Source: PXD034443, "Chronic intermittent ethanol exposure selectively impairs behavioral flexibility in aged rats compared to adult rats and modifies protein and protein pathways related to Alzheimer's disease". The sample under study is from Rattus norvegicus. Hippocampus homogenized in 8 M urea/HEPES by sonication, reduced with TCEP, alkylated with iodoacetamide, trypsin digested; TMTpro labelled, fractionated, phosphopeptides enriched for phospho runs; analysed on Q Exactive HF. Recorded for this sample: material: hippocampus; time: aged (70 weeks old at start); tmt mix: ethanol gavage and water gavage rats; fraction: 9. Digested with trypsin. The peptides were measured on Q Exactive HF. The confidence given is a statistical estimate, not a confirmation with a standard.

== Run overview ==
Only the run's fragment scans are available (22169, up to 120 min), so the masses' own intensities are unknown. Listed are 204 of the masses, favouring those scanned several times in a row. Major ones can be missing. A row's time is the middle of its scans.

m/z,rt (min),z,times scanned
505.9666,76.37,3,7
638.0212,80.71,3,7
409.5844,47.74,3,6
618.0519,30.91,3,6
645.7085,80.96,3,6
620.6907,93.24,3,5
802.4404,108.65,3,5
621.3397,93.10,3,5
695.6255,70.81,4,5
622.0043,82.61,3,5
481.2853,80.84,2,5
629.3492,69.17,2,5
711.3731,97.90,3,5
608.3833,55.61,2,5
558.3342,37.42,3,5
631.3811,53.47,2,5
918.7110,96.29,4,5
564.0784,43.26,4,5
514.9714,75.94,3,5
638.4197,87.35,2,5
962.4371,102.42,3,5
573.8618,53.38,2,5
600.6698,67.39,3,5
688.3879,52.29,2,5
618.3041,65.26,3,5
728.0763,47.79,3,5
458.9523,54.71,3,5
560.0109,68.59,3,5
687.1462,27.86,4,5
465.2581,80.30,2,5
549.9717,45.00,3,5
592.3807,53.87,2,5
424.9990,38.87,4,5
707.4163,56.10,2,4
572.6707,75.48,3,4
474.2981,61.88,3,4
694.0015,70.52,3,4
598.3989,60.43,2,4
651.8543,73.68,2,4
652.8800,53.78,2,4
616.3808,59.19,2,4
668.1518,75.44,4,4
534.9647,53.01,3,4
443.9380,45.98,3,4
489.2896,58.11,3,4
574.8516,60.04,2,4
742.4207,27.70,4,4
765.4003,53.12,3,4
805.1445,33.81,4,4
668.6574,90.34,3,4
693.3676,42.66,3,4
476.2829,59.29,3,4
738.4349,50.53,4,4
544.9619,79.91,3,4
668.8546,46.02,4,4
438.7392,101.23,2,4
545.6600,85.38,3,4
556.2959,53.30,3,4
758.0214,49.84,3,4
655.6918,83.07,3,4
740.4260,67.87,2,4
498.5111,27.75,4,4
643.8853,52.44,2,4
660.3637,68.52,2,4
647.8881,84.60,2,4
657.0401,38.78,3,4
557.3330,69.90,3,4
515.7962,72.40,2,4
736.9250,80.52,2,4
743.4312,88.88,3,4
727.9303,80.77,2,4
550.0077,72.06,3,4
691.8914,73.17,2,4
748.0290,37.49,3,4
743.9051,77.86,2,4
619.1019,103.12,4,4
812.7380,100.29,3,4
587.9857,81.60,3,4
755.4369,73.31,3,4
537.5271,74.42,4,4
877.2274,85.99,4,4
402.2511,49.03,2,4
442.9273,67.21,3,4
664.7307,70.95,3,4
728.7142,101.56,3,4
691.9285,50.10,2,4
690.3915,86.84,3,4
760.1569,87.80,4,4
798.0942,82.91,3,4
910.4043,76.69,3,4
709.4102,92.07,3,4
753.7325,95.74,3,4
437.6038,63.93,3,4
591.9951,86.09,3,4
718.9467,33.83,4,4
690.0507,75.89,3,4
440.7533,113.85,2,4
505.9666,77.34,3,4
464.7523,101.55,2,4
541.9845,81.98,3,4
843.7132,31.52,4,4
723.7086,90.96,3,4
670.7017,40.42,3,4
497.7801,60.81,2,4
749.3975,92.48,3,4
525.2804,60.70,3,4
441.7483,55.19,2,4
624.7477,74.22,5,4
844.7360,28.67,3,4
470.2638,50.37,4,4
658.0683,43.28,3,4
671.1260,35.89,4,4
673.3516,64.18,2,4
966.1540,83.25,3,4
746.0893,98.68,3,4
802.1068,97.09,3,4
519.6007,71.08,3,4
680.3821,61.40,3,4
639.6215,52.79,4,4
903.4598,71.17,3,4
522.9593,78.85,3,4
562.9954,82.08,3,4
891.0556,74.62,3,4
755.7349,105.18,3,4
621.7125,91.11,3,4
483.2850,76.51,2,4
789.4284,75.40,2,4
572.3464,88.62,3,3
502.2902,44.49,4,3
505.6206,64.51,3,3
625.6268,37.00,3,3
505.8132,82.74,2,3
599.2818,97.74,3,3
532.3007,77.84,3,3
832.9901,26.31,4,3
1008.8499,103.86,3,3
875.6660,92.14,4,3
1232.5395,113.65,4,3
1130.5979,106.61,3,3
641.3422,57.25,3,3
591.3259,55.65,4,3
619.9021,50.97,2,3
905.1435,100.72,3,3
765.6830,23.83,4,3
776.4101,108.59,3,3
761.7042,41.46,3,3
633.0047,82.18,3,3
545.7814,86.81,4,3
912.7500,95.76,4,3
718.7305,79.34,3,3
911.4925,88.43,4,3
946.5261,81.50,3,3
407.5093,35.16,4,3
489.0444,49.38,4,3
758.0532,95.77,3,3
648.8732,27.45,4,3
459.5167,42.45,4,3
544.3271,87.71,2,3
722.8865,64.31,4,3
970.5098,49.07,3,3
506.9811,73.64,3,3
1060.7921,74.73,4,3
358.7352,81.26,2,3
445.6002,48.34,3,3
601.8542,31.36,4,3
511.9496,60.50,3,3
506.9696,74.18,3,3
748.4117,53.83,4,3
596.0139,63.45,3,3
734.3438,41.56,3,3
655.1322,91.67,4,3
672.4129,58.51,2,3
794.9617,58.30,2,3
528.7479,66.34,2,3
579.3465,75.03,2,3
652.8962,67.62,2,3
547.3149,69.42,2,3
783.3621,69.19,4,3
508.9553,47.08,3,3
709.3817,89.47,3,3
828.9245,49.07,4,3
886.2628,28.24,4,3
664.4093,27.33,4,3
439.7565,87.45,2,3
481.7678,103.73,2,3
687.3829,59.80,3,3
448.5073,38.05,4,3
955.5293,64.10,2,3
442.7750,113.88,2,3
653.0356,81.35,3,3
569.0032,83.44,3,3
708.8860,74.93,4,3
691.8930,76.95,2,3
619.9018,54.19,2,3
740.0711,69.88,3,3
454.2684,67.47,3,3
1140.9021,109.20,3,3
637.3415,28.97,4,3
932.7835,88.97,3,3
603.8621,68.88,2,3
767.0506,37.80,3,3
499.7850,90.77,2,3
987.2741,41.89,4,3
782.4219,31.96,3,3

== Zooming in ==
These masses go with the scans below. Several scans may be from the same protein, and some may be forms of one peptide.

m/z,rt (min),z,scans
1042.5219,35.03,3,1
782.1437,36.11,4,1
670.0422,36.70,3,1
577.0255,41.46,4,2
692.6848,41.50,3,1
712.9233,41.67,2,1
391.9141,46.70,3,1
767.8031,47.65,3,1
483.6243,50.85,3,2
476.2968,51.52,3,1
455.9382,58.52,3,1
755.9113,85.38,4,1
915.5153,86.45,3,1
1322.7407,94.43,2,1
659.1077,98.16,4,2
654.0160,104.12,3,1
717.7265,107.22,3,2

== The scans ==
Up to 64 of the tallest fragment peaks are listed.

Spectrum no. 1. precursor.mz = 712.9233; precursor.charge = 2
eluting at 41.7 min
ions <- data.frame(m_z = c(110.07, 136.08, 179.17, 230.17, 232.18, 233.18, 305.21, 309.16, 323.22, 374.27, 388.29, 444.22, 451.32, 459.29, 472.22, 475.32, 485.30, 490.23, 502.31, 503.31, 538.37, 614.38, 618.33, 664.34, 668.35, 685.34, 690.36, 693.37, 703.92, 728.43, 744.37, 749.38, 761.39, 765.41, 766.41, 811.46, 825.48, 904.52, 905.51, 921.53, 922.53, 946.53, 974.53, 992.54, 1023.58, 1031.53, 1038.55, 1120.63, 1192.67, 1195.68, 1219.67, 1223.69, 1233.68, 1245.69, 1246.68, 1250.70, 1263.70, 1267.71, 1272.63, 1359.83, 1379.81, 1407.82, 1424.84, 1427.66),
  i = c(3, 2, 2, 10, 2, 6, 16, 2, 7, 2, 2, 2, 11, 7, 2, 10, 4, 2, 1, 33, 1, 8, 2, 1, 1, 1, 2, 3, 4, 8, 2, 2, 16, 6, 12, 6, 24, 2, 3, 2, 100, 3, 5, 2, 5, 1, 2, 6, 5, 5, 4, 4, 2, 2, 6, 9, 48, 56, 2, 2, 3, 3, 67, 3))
What it could be:
  [TMTpro]-PTPPNYK[TMTpro] - 99%
Source protein: Transketolase (Tkt, P50137)
Peak identities:
451.32: y1+
614.38: y2+
728.43: y3+
825.48: y4+
922.53: y5+
1023.58: y6+
503.31: b2+
811.46: b5+
974.53: b6+
905.51: y5-NH3+
485.30: b2-H2O+
374.27: a1+
475.32: a2+
946.53: a6+
703.92: precursor-H2O++
1424.84: precursor+
309.16: internal-PPN
472.22: internal-PPNY
136.08: imm(Y)
305.21: tag ion

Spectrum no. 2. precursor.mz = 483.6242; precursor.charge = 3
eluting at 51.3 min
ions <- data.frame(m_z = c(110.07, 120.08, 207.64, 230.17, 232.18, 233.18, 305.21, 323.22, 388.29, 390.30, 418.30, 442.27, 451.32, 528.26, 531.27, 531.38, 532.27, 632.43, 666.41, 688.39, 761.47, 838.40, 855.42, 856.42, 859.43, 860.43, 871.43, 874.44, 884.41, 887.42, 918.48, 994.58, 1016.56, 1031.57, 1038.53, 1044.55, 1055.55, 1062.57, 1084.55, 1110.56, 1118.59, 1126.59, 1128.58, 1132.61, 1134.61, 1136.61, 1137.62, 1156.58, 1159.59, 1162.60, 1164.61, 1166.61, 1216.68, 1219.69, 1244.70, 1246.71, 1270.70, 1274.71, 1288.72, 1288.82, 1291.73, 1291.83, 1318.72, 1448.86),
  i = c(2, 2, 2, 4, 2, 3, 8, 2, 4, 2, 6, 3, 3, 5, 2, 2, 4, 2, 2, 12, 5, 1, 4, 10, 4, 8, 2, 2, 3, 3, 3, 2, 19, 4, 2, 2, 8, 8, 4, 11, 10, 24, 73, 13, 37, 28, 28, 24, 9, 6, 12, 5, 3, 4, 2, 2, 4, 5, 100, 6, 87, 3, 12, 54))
What it could be:
  [TMTpro]-LITEGASK[TMTpro] and a sodium ion in place of a proton (+21.982 Da), position not fixed by the fragments - 40%
Source protein: Isocitrate dehydrogenase [NAD] subunit alpha, mitochondrial (Idh3a, Q99NA5), if the peptide is right
Peak identities:
451.32: y1+
666.41: y4+
918.48: y6+
1031.57: y7+
418.30: b1+
531.38: b2+
632.43: b3+
390.30: a1+
1448.86: precursor+
305.21: tag ion

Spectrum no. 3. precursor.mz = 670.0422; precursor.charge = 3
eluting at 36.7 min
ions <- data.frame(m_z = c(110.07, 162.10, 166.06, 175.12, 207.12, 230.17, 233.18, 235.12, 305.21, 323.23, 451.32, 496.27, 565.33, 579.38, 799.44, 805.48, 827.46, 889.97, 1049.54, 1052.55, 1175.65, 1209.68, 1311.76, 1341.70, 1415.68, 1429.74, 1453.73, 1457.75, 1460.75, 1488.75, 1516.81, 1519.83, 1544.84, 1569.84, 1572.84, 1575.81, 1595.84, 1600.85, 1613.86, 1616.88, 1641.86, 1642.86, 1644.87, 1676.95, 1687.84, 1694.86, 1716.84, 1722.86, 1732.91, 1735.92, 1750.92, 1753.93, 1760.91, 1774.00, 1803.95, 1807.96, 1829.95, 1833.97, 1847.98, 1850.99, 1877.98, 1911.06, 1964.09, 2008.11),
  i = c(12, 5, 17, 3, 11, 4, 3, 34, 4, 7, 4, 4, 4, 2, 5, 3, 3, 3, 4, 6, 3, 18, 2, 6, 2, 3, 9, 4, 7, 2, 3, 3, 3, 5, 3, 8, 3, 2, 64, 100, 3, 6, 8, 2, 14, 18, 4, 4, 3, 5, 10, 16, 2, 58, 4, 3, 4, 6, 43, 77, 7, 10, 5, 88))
What it could be: no confident match

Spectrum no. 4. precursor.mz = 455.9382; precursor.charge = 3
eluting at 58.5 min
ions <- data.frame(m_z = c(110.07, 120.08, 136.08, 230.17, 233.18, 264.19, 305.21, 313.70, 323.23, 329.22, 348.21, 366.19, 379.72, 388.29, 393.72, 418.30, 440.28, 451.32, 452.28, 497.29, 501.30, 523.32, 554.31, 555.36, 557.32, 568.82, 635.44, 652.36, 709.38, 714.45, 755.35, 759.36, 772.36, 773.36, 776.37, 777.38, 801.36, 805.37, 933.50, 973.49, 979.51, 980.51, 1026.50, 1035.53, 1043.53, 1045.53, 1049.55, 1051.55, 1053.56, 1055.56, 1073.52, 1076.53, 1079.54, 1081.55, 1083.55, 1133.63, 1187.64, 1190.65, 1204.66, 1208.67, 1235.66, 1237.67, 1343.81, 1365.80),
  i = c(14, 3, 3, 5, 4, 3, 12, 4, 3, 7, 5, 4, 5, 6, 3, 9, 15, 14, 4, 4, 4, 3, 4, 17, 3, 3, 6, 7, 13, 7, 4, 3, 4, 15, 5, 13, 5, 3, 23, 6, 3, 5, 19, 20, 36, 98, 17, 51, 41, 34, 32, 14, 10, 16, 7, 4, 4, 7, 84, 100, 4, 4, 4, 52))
What it could be:
  [TMTpro]-FAADAIK[TMTpro] plus a sodium ion in place of a proton (+21.982 Da), site not determined - 25%
Source protein: Transaldolase (Taldo1, Q9EQS0), if the peptide is right
Peak identities:
451.32: y1+
635.44: y3+
452.28: b1+
523.32: b2+
1365.80: precursor+
120.08: imm(F)
305.21: tag ion

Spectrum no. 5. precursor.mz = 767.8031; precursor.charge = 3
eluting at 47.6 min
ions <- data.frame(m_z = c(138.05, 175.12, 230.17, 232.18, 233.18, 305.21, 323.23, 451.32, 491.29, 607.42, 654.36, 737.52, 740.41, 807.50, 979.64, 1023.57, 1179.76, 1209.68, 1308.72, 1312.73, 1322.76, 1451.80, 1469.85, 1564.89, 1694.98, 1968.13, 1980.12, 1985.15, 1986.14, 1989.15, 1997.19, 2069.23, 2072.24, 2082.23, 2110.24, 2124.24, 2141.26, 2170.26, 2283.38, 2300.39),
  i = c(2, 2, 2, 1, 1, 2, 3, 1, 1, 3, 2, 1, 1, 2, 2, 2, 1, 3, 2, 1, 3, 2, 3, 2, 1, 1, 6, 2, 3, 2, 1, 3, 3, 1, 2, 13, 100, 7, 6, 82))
What it could be:
  [TMTpro]-K[TMTpro]IEISVSEAEK[TMTpro]R - 90%
Source protein: Sorting nexin-4 (Snx4, A0A8I6AAD8)
Peak identities:
175.12: y1+
607.42: y2+
807.50: y4+
1023.57: y6+
1209.68: y8+
1322.76: y9+
1451.80: y10+
1564.89: y11+
737.52: b1+
979.64: b3+
1179.76: b5+
1694.98: b10+
305.21: tag ion

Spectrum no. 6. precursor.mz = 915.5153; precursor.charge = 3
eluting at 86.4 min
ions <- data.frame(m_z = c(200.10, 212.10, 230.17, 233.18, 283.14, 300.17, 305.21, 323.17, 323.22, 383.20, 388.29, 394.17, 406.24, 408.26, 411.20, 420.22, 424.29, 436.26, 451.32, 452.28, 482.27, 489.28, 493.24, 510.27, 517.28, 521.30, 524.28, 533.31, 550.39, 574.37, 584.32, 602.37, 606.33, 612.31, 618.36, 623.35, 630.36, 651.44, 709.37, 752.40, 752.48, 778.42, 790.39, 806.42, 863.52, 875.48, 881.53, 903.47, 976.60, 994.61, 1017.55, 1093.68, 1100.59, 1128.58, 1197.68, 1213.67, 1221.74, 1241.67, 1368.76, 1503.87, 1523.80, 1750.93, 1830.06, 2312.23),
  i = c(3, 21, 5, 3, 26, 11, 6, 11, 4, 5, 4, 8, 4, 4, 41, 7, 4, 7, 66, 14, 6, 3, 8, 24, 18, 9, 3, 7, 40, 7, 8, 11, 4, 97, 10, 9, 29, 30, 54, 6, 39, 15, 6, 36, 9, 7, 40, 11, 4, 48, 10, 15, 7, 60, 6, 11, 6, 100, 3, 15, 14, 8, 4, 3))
What it could be:
  [TMTpro]-FC[Carbamidomethyl]PPPPQIPNAQVIETTVK[TMTpro] - 99%
Source protein: Complement factor H (Cfh, Q91YB6)
Peak identities:
451.32: y1+
550.39: y2+
651.44: y3+
752.48: y4+
881.53: y5+
994.61: y6+
1093.68: y7+
1221.74: y8+
1503.87: y11+
452.28: b1+
612.31: b2+
709.37: b3+
806.42: b4+
903.47: b5+
1128.58: b7+
1241.67: b8+
1523.80: b11+
1750.93: b13+
863.52: y5-H2O+
976.60: y6-H2O+
602.37: y8-H2O++
424.29: a1+
584.32: a2+
778.42: a4+
875.48: a5+
1100.59: a7+
1213.67: a8+
200.10: internal-AQ
212.10: internal-PN
283.14: internal-PNA
323.17: internal-PPQ
411.20: internal-PNAQ
420.22: internal-PPPQ
436.26: internal-PPQI
510.27: internal-PNAQV
517.28: internal-PPPPQ
533.31: internal-PPPQI
623.35: internal-PNAQVI
630.36: internal-PPPPQI
305.21: tag ion

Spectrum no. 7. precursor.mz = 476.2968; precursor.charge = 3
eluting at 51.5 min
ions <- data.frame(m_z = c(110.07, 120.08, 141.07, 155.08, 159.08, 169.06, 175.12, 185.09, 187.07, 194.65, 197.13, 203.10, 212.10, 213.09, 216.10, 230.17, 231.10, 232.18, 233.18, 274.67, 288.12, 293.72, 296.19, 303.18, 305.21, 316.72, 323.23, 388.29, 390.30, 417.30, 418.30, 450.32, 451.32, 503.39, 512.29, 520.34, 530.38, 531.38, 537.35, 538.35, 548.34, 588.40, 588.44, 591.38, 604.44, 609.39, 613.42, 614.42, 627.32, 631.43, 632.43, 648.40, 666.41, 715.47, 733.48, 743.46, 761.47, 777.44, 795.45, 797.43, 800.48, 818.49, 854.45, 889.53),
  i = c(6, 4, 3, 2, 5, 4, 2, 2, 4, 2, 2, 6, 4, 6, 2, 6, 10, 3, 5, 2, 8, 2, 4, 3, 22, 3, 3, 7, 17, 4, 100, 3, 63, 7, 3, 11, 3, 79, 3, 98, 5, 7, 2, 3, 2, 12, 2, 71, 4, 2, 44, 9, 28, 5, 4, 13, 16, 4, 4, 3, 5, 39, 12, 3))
What it could be:
  [TMTpro]-LITEGASK[TMTpro] - 99%
Source protein: Isocitrate dehydrogenase [NAD] subunit alpha, mitochondrial (Idh3a, Q99NA5)
Peak identities:
451.32: y1+
538.35: y2+
609.39: y3+
666.41: y4+
795.45: y5+
418.30: b1+
531.38: b2+
632.43: b3+
761.47: b4+
818.49: b5+
889.53: b6+
520.34: y2-H2O+
591.38: y3-H2O+
296.19: y3-H2O++
648.40: y4-H2O+
777.44: y5-H2O+
614.42: b3-H2O+
743.46: b4-H2O+
800.48: b5-H2O+
390.30: a1+
503.39: a2+
604.44: a3+
733.48: a4+
141.07: internal-AS-H2O
159.08: internal-AS
169.06: internal-EG-H2O
187.07: internal-EG
203.10: internal-TE-CO
213.09: internal-TE-H2O
216.10: internal-GAS
231.10: internal-TE
288.12: internal-TEG
305.21: tag ion

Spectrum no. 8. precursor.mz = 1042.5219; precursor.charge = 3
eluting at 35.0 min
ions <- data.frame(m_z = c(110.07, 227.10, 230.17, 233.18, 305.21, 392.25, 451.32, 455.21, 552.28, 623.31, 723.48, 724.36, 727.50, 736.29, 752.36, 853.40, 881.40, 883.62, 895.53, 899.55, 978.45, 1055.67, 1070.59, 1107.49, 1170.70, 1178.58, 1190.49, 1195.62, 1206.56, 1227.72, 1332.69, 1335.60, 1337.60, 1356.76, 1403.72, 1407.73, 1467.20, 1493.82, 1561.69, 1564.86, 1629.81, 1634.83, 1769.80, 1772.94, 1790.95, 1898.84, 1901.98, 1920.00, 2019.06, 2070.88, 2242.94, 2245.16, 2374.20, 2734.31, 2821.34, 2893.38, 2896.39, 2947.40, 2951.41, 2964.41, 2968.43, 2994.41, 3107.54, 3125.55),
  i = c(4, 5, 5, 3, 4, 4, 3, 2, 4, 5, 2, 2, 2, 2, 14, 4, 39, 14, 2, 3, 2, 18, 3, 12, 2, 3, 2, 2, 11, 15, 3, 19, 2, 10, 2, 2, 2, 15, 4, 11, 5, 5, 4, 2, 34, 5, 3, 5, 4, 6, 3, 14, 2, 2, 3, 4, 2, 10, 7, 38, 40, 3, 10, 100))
What it could be:
  [TMTpro]-SC[Carbamidomethyl]AEEPEVEPEAHEGDGDK[TMTpro]K[TMTpro] - 99%
Source protein: Hepatoma-derived growth factor (Hdgf, Q8VHK7)
Peak identities:
451.32: y1+
883.62: y2+
1055.67: y4+
1170.70: y5+
1227.72: y6+
1356.76: y7+
1493.82: y8+
1564.86: y9+
1790.95: y11+
1920.00: y12+
2019.06: y13+
2245.16: y15+
2374.20: y16+
2734.31: y19+
392.25: b1+
552.28: b2+
623.31: b3+
752.36: b4+
881.40: b5+
978.45: b6+
1107.49: b7+
1206.56: b8+
1335.60: b9+
1561.69: b11+
1769.80: b13+
1898.84: b14+
2070.88: b16+
2242.94: b18+
1772.94: y11-H2O+
1901.98: y12-H2O+
724.36: a4+
853.40: a5+
3125.55: precursor+
227.10: internal-EP
455.21: internal-EPEV
110.07: imm(H)
305.21: tag ion

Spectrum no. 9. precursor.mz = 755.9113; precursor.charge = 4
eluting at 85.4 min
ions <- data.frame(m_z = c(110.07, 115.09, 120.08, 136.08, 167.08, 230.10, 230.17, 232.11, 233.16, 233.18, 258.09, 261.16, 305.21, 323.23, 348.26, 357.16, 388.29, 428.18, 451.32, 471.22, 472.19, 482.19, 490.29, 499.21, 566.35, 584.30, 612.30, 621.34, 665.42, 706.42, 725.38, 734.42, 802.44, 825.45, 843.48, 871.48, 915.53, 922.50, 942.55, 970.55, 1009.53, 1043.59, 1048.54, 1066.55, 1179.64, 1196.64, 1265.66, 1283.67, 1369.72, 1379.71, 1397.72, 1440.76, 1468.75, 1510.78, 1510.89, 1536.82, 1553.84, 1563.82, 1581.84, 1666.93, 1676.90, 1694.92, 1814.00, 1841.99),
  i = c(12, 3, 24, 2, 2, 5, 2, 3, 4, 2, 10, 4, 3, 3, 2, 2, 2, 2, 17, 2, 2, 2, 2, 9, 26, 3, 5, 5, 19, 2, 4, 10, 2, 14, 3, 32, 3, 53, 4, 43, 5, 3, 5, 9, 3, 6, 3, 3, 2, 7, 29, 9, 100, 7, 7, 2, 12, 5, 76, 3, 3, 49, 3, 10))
What it could be:
  [TMTpro]-GQMIHVPESNAILFLGSPC[Carbamidomethyl]VDK[TMTpro] - 99%
Source protein: Guanylate cyclase soluble subunit alpha-2 (Gucy1a2, Q9WVI4)
Peak identities:
451.32: y1+
566.35: y2+
665.42: y3+
825.45: y4+
922.50: y5+
1009.53: y6+
1066.55: y7+
1179.64: y8+
490.29: b2+
621.34: b3+
734.42: b4+
871.48: b5+
970.55: b6+
1196.64: b8+
1283.67: b9+
1397.72: b10+
1468.75: b11+
1581.84: b12+
1694.92: b13+
1841.99: b14+
1048.54: y7-H2O+
1265.66: b9-H2O+
1379.71: b10-H2O+
1563.82: b12-H2O+
1676.90: b13-H2O+
706.42: a4+
843.48: a5+
942.55: a6+
1369.72: a10+
1440.76: a11+
1553.84: a12+
1666.93: a13+
1814.00: a14+
230.10: internal-PC[Carbamidomethyl]-CO
233.16: internal-LF-CO
258.09: internal-PC[Carbamidomethyl]
261.16: internal-LF
357.16: internal-PC[Carbamidomethyl]V
428.18: internal-PESN
472.19: internal-PC[Carbamidomethyl]VD
499.21: internal-PESNA
612.30: internal-PESNAI
110.07: imm(H)
120.08: imm(F)
305.21: tag ion

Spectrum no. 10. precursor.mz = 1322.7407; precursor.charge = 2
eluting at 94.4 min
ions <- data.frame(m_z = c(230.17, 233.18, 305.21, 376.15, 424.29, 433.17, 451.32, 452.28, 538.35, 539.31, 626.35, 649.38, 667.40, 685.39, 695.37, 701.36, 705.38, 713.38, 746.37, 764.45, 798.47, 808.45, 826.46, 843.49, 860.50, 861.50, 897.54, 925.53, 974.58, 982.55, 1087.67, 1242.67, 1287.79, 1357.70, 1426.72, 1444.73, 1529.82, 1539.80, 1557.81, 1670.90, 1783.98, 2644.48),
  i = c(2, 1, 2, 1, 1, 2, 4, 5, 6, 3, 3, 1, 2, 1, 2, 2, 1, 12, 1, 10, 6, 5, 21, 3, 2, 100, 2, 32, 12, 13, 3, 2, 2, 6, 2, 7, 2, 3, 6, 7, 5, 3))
What it could be:
  [TMTpro]-FSSSIVGPYDSIILPPESK[TMTpro] - 99%
Source protein: Oxaloacetate tautomerase Fahd2a, mitochondrial (Fahd2a, B2RYW9)
Peak identities:
451.32: y1+
538.35: y2+
667.40: y3+
764.45: y4+
861.50: y5+
974.58: y6+
1087.67: y7+
1287.79: y9+
452.28: b1+
539.31: b2+
626.35: b3+
713.38: b4+
826.46: b5+
925.53: b6+
982.55: b7+
1242.67: b9+
1357.70: b10+
1444.73: b11+
1557.81: b12+
1670.90: b13+
1783.98: b14+
649.38: y3-H2O+
843.49: y5-H2O+
695.37: b4-H2O+
808.45: b5-H2O+
1426.72: b11-H2O+
1539.80: b12-H2O+
424.29: a1+
685.39: a4+
798.47: a5+
897.54: a6+
1529.82: a12+
2644.48: precursor+
376.15: internal-PYD
433.17: internal-GPYD
305.21: tag ion

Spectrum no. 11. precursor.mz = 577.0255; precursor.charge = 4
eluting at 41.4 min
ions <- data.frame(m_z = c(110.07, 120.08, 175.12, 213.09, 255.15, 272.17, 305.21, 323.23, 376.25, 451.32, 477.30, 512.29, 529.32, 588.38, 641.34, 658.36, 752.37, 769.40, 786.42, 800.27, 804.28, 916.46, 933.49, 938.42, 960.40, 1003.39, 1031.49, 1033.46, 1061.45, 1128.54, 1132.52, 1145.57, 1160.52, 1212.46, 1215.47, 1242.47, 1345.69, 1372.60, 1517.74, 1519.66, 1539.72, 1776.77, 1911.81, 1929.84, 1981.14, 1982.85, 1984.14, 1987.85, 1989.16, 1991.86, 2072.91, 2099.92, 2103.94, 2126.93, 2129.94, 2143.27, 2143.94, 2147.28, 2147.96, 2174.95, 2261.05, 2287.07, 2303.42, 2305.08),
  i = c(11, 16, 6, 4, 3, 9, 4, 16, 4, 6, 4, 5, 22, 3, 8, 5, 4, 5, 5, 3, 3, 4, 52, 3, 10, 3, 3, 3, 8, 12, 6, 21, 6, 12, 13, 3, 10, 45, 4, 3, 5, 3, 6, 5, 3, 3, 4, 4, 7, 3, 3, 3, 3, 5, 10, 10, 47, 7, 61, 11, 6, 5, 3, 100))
What it could be:
  [TMTpro]-ATC[Carbamidomethyl]EGDTVPDFQETRPR + a sodium ion in place of a proton (+21.982 Da) (site open) - 90%
Source protein: Endophilin-B2 (Sh3glb2, Q5PPJ9)
Peak identities:
175.12: y1+
272.17: y2+
529.32: y4+
658.36: y5+
786.42: y6+
933.49: y7+
1145.57: y9+
1345.69: y11+
1539.72: y13+
1929.84: y16+
376.25: b1+
477.30: b2+
960.40: b6+
1061.45: b7+
1160.52: b8+
1372.60: b10+
1519.66: b11+
1776.77: b13+
255.15: y2-NH3+
512.29: y4-NH3+
641.34: y5-NH3+
769.40: y6-NH3+
916.46: y7-NH3+
1031.49: y8-NH3+
1128.54: y9-NH3+
1911.81: y16-H2O+
1033.46: a7+
1132.52: a8+
2305.08: precursor+
213.09: internal-PD
120.08: imm(F)
305.21: tag ion

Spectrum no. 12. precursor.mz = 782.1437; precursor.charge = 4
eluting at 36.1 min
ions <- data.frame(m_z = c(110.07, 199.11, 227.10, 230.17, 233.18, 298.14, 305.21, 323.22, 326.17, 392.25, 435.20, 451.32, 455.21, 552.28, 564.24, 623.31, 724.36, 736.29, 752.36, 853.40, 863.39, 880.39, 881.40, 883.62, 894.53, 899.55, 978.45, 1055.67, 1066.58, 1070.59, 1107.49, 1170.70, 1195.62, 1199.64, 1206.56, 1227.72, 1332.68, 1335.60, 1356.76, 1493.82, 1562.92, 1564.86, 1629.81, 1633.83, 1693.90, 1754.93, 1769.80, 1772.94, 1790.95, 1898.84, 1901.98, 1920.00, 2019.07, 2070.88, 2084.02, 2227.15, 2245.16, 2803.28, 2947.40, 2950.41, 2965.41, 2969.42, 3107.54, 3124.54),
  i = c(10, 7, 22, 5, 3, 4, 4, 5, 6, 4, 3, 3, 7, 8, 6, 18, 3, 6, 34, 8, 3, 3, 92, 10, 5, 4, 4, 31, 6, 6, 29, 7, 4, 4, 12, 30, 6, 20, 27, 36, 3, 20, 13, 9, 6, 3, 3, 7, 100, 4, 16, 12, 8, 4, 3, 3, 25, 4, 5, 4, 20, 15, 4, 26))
Same neutral mass as scan 8, in a different charge state. Shared peaks include that scan's y6+, y7+, y8+, y9+, y11+, y12+, y13+ and y15+.
What it could be:
  [TMTpro]-SC[Carbamidomethyl]AEEPEVEPEAHEGDGDK[TMTpro]K[TMTpro] - 99%
Source protein: Hepatoma-derived growth factor (Hdgf, Q8VHK7)
Peak identities:
451.32: y1+
883.62: y2+
1055.67: y4+
1170.70: y5+
1227.72: y6+
1356.76: y7+
1493.82: y8+
1564.86: y9+
1693.90: y10+
1790.95: y11+
1920.00: y12+
2019.07: y13+
2245.16: y15+
392.25: b1+
552.28: b2+
623.31: b3+
752.36: b4+
881.40: b5+
978.45: b6+
1107.49: b7+
1206.56: b8+
1335.60: b9+
1769.80: b13+
1898.84: b14+
2070.88: b16+
1772.94: y11-H2O+
1901.98: y12-H2O+
2227.15: y15-H2O+
863.39: b5-H2O+
724.36: a4+
853.40: a5+
199.11: internal-EP-CO
227.10: internal-EP
298.14: internal-PEA
326.17: internal-PEV
435.20: internal-PEAH
455.21: internal-EPEV
564.24: internal-PEAHE
110.07: imm(H)
305.21: tag ion

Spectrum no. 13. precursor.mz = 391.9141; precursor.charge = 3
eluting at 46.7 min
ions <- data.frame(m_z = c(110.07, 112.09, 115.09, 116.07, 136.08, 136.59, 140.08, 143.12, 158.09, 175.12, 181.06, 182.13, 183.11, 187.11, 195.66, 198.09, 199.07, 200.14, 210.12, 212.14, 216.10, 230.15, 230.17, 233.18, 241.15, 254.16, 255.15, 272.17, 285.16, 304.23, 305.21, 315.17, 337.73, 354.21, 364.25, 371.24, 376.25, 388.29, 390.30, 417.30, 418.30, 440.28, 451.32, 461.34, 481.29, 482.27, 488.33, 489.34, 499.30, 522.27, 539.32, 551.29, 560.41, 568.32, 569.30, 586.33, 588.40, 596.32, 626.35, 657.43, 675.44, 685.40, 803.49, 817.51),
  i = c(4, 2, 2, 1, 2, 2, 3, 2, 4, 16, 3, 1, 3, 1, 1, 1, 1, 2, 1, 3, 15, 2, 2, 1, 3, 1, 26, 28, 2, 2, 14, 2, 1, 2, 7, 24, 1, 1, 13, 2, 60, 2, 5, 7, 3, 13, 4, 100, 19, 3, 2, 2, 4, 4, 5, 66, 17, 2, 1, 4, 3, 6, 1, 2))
What it could be:
  [TMTpro]-LAVSQVPR - 99%
Source protein: Transketolase (Tkt, P50137)
Peak identities:
175.12: y1+
272.17: y2+
136.59: y2++
371.24: y3+
499.30: y4+
586.33: y5+
685.40: y6+
418.30: b1+
489.34: b2+
588.40: b3+
675.44: b4+
803.49: b5+
158.09: y1-NH3+
254.16: y2-H2O+
255.15: y2-NH3+
354.21: y3-NH3+
481.29: y4-H2O+
482.27: y4-NH3+
568.32: y5-H2O+
569.30: y5-NH3+
285.16: y5-NH3++
657.43: b4-H2O+
390.30: a1+
461.34: a2+
560.41: a3+
187.11: internal-VS
198.09: internal-SQ-H2O
216.10: internal-SQ
315.17: internal-VSQ
112.09: imm(R-NH3)
305.21: tag ion

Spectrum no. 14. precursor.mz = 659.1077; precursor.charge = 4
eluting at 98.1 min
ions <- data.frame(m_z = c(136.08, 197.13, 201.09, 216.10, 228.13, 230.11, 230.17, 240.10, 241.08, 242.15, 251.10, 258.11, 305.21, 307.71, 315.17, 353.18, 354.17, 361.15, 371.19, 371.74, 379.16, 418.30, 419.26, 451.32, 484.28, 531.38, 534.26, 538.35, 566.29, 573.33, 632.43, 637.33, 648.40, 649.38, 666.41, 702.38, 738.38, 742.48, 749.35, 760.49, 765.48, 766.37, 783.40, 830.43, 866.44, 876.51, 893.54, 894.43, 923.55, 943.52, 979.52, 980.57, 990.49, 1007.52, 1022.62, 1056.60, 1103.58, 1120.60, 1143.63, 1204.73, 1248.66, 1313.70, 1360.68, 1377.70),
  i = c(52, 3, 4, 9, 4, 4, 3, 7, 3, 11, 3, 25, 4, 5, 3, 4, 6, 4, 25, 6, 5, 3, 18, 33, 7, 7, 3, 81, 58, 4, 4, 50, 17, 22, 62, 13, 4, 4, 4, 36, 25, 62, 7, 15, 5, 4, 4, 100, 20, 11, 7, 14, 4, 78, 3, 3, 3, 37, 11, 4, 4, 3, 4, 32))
What it could be:
  [TMTpro]-NM[Oxidation]AEQIIQEIYSQVQSK[TMTpro] - 99%
Source protein: Transketolase (Tkt, P50137)
Peak identities:
451.32: y1+
538.35: y2+
666.41: y3+
765.48: y4+
893.54: y5+
980.57: y6+
1143.63: y7+
419.26: b1+
566.29: b2+
637.33: b3+
766.37: b4+
894.43: b5+
1007.52: b6+
1120.60: b7+
1248.66: b8+
1377.70: b9+
648.40: y3-H2O+
649.38: y3-NH3+
876.51: y5-NH3+
573.33: b3-CH4SO+
702.38: b4-CH4SO+
749.35: b4-NH3+
830.43: b5-CH4SO+
943.52: b6-CH4SO+
990.49: b6-NH3+
1056.60: b7-CH4SO+
1103.58: b7-NH3+
1313.70: b9-CH4SO+
1360.68: b9-NH3+
738.38: a4+
866.44: a5+
979.52: a6+
201.09: internal-AE
216.10: internal-SQ
228.13: internal-QV
230.11: internal-EQ-CO
240.10: internal-EQ-H2O
242.15: internal-QI
251.10: internal-YS
258.11: internal-EQ
315.17: internal-SQV
353.18: internal-EQI-H2O
361.15: internal-YSQ-H2O
371.19: internal-EQI
379.16: internal-YSQ
484.28: internal-EQII
534.26: internal-QEIY
136.08: imm(Y)
305.21: tag ion

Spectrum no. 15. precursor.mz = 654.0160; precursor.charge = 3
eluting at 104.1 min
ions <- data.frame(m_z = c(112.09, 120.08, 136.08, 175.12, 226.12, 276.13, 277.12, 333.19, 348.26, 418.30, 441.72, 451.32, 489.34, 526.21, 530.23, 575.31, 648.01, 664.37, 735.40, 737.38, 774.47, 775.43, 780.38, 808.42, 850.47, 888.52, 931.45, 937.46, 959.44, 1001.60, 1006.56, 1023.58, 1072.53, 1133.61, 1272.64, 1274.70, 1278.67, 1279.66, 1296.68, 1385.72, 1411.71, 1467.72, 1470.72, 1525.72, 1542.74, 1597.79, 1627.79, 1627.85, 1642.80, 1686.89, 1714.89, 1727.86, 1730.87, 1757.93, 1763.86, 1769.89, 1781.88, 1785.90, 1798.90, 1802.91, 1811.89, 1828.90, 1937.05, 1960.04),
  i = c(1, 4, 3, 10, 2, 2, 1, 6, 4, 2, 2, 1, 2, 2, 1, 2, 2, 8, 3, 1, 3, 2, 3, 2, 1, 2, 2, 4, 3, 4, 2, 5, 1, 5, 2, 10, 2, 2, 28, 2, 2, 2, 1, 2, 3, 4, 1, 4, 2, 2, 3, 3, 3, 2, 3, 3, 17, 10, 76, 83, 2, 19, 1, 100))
What it could be:
  [TMTpro]-LMDGSEILSLLESAR + a sodium ion in place of a proton (+21.982 Da) (site open) - 90%
Source protein: Erythrocyte membrane protein band 4.1-like 3 (Epb41l3, A6KF70)
Peak identities:
175.12: y1+
333.19: y3+
575.31: y5+
775.43: y7+
888.52: y8+
1001.60: y9+
1296.68: y12+
1411.71: y13+
1542.74: y14+
418.30: b1+
664.37: b3+
808.42: b5+
959.44: b6+
1072.53: b7+
1272.64: b9+
1385.72: b10+
1627.85: b12+
1714.89: b13+
1278.67: y12-H2O+
1279.66: y12-NH3+
1525.72: y14-NH3+
931.45: a6+
1686.89: a13+
648.01: precursor-H2O+++
1960.04: precursor+
112.09: imm(R-NH3)

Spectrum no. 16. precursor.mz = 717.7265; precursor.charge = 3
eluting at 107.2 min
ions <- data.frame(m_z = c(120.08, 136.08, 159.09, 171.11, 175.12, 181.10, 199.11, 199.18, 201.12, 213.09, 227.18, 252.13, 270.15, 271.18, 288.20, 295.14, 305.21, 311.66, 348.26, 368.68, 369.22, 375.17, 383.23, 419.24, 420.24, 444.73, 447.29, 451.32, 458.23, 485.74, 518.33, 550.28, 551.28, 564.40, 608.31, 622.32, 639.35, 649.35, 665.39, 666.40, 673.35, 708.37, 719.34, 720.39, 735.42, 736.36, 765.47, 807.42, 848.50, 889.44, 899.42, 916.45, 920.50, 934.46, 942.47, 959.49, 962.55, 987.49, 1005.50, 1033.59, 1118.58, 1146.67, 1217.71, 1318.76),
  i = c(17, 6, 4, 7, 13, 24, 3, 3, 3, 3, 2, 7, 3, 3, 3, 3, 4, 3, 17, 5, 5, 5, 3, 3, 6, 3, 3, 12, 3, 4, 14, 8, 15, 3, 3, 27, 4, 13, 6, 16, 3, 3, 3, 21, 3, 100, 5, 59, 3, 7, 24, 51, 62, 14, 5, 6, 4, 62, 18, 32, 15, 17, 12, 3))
What it could be:
  [TMTpro]-DMANPTALLLSAVMMLR - 99%
Source protein: Isocitrate dehydrogenase [NAD] subunit alpha, mitochondrial (Idh3a, Q99NA5)
Peak identities:
175.12: y1+
288.20: y2+
419.24: y3+
550.28: y4+
649.35: y5+
720.39: y6+
807.42: y7+
920.50: y8+
1033.59: y9+
1146.67: y10+
1217.71: y11+
1318.76: y12+
420.24: b1+
551.28: b2+
622.32: b3+
736.36: b4+
934.46: b6+
1005.50: b7+
1118.58: b8+
271.18: y2-NH3+
719.34: b4-NH3+
916.45: b6-H2O+
987.49: b7-H2O+
708.37: a4+
171.11: internal-AV
181.10: internal-PT-H2O
199.11: internal-PT
199.18: internal-LL-CO
201.12: internal-LS
227.18: internal-LL
252.13: internal-PTA-H2O
270.15: internal-PTA
383.23: internal-PTAL
305.21: tag ion

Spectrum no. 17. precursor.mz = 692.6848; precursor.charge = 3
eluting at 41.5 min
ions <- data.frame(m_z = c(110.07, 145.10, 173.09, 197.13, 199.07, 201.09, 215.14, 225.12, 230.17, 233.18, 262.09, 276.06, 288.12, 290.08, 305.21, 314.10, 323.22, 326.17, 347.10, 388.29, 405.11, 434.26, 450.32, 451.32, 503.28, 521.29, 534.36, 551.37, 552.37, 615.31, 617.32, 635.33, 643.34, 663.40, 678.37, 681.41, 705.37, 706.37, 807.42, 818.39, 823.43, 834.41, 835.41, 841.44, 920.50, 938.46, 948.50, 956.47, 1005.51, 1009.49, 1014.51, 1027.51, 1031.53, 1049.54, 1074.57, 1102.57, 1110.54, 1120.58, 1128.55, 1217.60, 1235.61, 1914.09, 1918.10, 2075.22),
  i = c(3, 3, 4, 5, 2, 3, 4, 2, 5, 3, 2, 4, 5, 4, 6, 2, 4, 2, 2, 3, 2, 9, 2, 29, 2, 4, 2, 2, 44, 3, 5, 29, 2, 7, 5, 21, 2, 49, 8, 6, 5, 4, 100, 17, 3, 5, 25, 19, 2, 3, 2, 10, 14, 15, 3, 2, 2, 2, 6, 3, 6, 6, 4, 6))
What it could be:
  [TMTpro]-ESNAELTADC[Carbamidomethyl]ETK[TMTpro] - 99%
Source protein: Kininogen-1 (Kng1, P08934)
Peak identities:
451.32: y1+
552.37: y2+
681.41: y3+
841.44: y4+
956.47: y5+
1027.51: y6+
1128.55: y7+
434.26: b1+
521.29: b2+
635.33: b3+
706.37: b4+
835.41: b5+
948.50: b6+
1049.54: b7+
1120.58: b8+
1235.61: b9+
534.36: y2-H2O+
663.40: y3-H2O+
823.43: y4-H2O+
938.46: y5-H2O+
1009.49: y6-H2O+
1110.54: y7-H2O+
503.28: b2-H2O+
617.32: b3-H2O+
818.39: b5-NH3+
1031.53: b7-H2O+
1102.57: b8-H2O+
1217.60: b9-H2O+
678.37: a4+
807.42: a5+
920.50: a6+
145.10: internal-TA-CO
173.09: internal-TA
197.13: internal-LT-H2O
201.09: internal-AE
215.14: internal-LT
262.09: internal-C[Carbamidomethyl]E-CO
276.06: internal-DC[Carbamidomethyl]
288.12: internal-TAD
290.08: internal-C[Carbamidomethyl]E
347.10: internal-ADC[Carbamidomethyl]
405.11: internal-DC[Carbamidomethyl]E
305.21: tag ion

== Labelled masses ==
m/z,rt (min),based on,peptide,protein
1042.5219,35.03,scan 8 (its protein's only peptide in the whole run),[TMTpro]-SC[Carbamidomethyl]AEEPEVEPEAHEGDGDK[TMTpro]K[TMTpro],Hdgf (rests on one peptide)
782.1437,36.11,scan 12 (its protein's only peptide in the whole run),[TMTpro]-SC[Carbamidomethyl]AEEPEVEPEAHEGDGDK[TMTpro]K[TMTpro],Hdgf (rests on one peptide)
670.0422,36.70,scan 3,not assigned,-
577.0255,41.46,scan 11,"[TMTpro]-ATC[Carbamidomethyl]EGDTVPDFQETRPR plus a sodium ion in place of a proton (+21.982 Da), site not determined",Sh3glb2
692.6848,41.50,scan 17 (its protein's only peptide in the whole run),[TMTpro]-ESNAELTADC[Carbamidomethyl]ETK[TMTpro],Kng1 (rests on one peptide)
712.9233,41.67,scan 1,[TMTpro]-PTPPNYK[TMTpro],Tkt
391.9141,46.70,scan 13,[TMTpro]-LAVSQVPR,Tkt
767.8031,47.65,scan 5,[TMTpro]-K[TMTpro]IEISVSEAEK[TMTpro]R,Snx4
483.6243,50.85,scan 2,[TMTpro]-LITEGASK[TMTpro] with a sodium ion in place of a proton (+21.982 Da) (unlocalised) (only a guess),"Idh3a, if the peptide is right"
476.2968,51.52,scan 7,[TMTpro]-LITEGASK[TMTpro],Idh3a
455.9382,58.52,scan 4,[TMTpro]-FAADAIK[TMTpro] with a sodium ion in place of a proton (+21.982 Da) (unlocalised) (only a guess),"Taldo1, if the peptide is right"
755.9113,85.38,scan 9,[TMTpro]-GQMIHVPESNAILFLGSPC[Carbamidomethyl]VDK[TMTpro],Gucy1a2
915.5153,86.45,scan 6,[TMTpro]-FC[Carbamidomethyl]PPPPQIPNAQVIETTVK[TMTpro],Cfh
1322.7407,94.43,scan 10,[TMTpro]-FSSSIVGPYDSIILPPESK[TMTpro],Fahd2a
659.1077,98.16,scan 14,[TMTpro]-NM[Oxidation]AEQIIQEIYSQVQSK[TMTpro],Tkt
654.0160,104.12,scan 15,"[TMTpro]-LMDGSEILSLLESAR and a sodium ion in place of a proton (+21.982 Da), position not fixed by the fragments",Epb41l3
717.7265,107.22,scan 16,[TMTpro]-DMANPTALLLSAVMMLR,Idh3a

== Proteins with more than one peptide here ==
- Scans 1, 13 and 14: 3 peptides of Transketolase (Tkt, P50137). These scans cover residues 265-281, 304-310 and 587-594 of its 623 residues.
- Scans 7 and 16: 2 peptides of Isocitrate dehydrogenase [NAD] subunit alpha, mitochondrial (Idh3a, Q99NA5). These scans cover residues 170-177 and 300-316 of its 366 residues. Scan 2 may belong here too.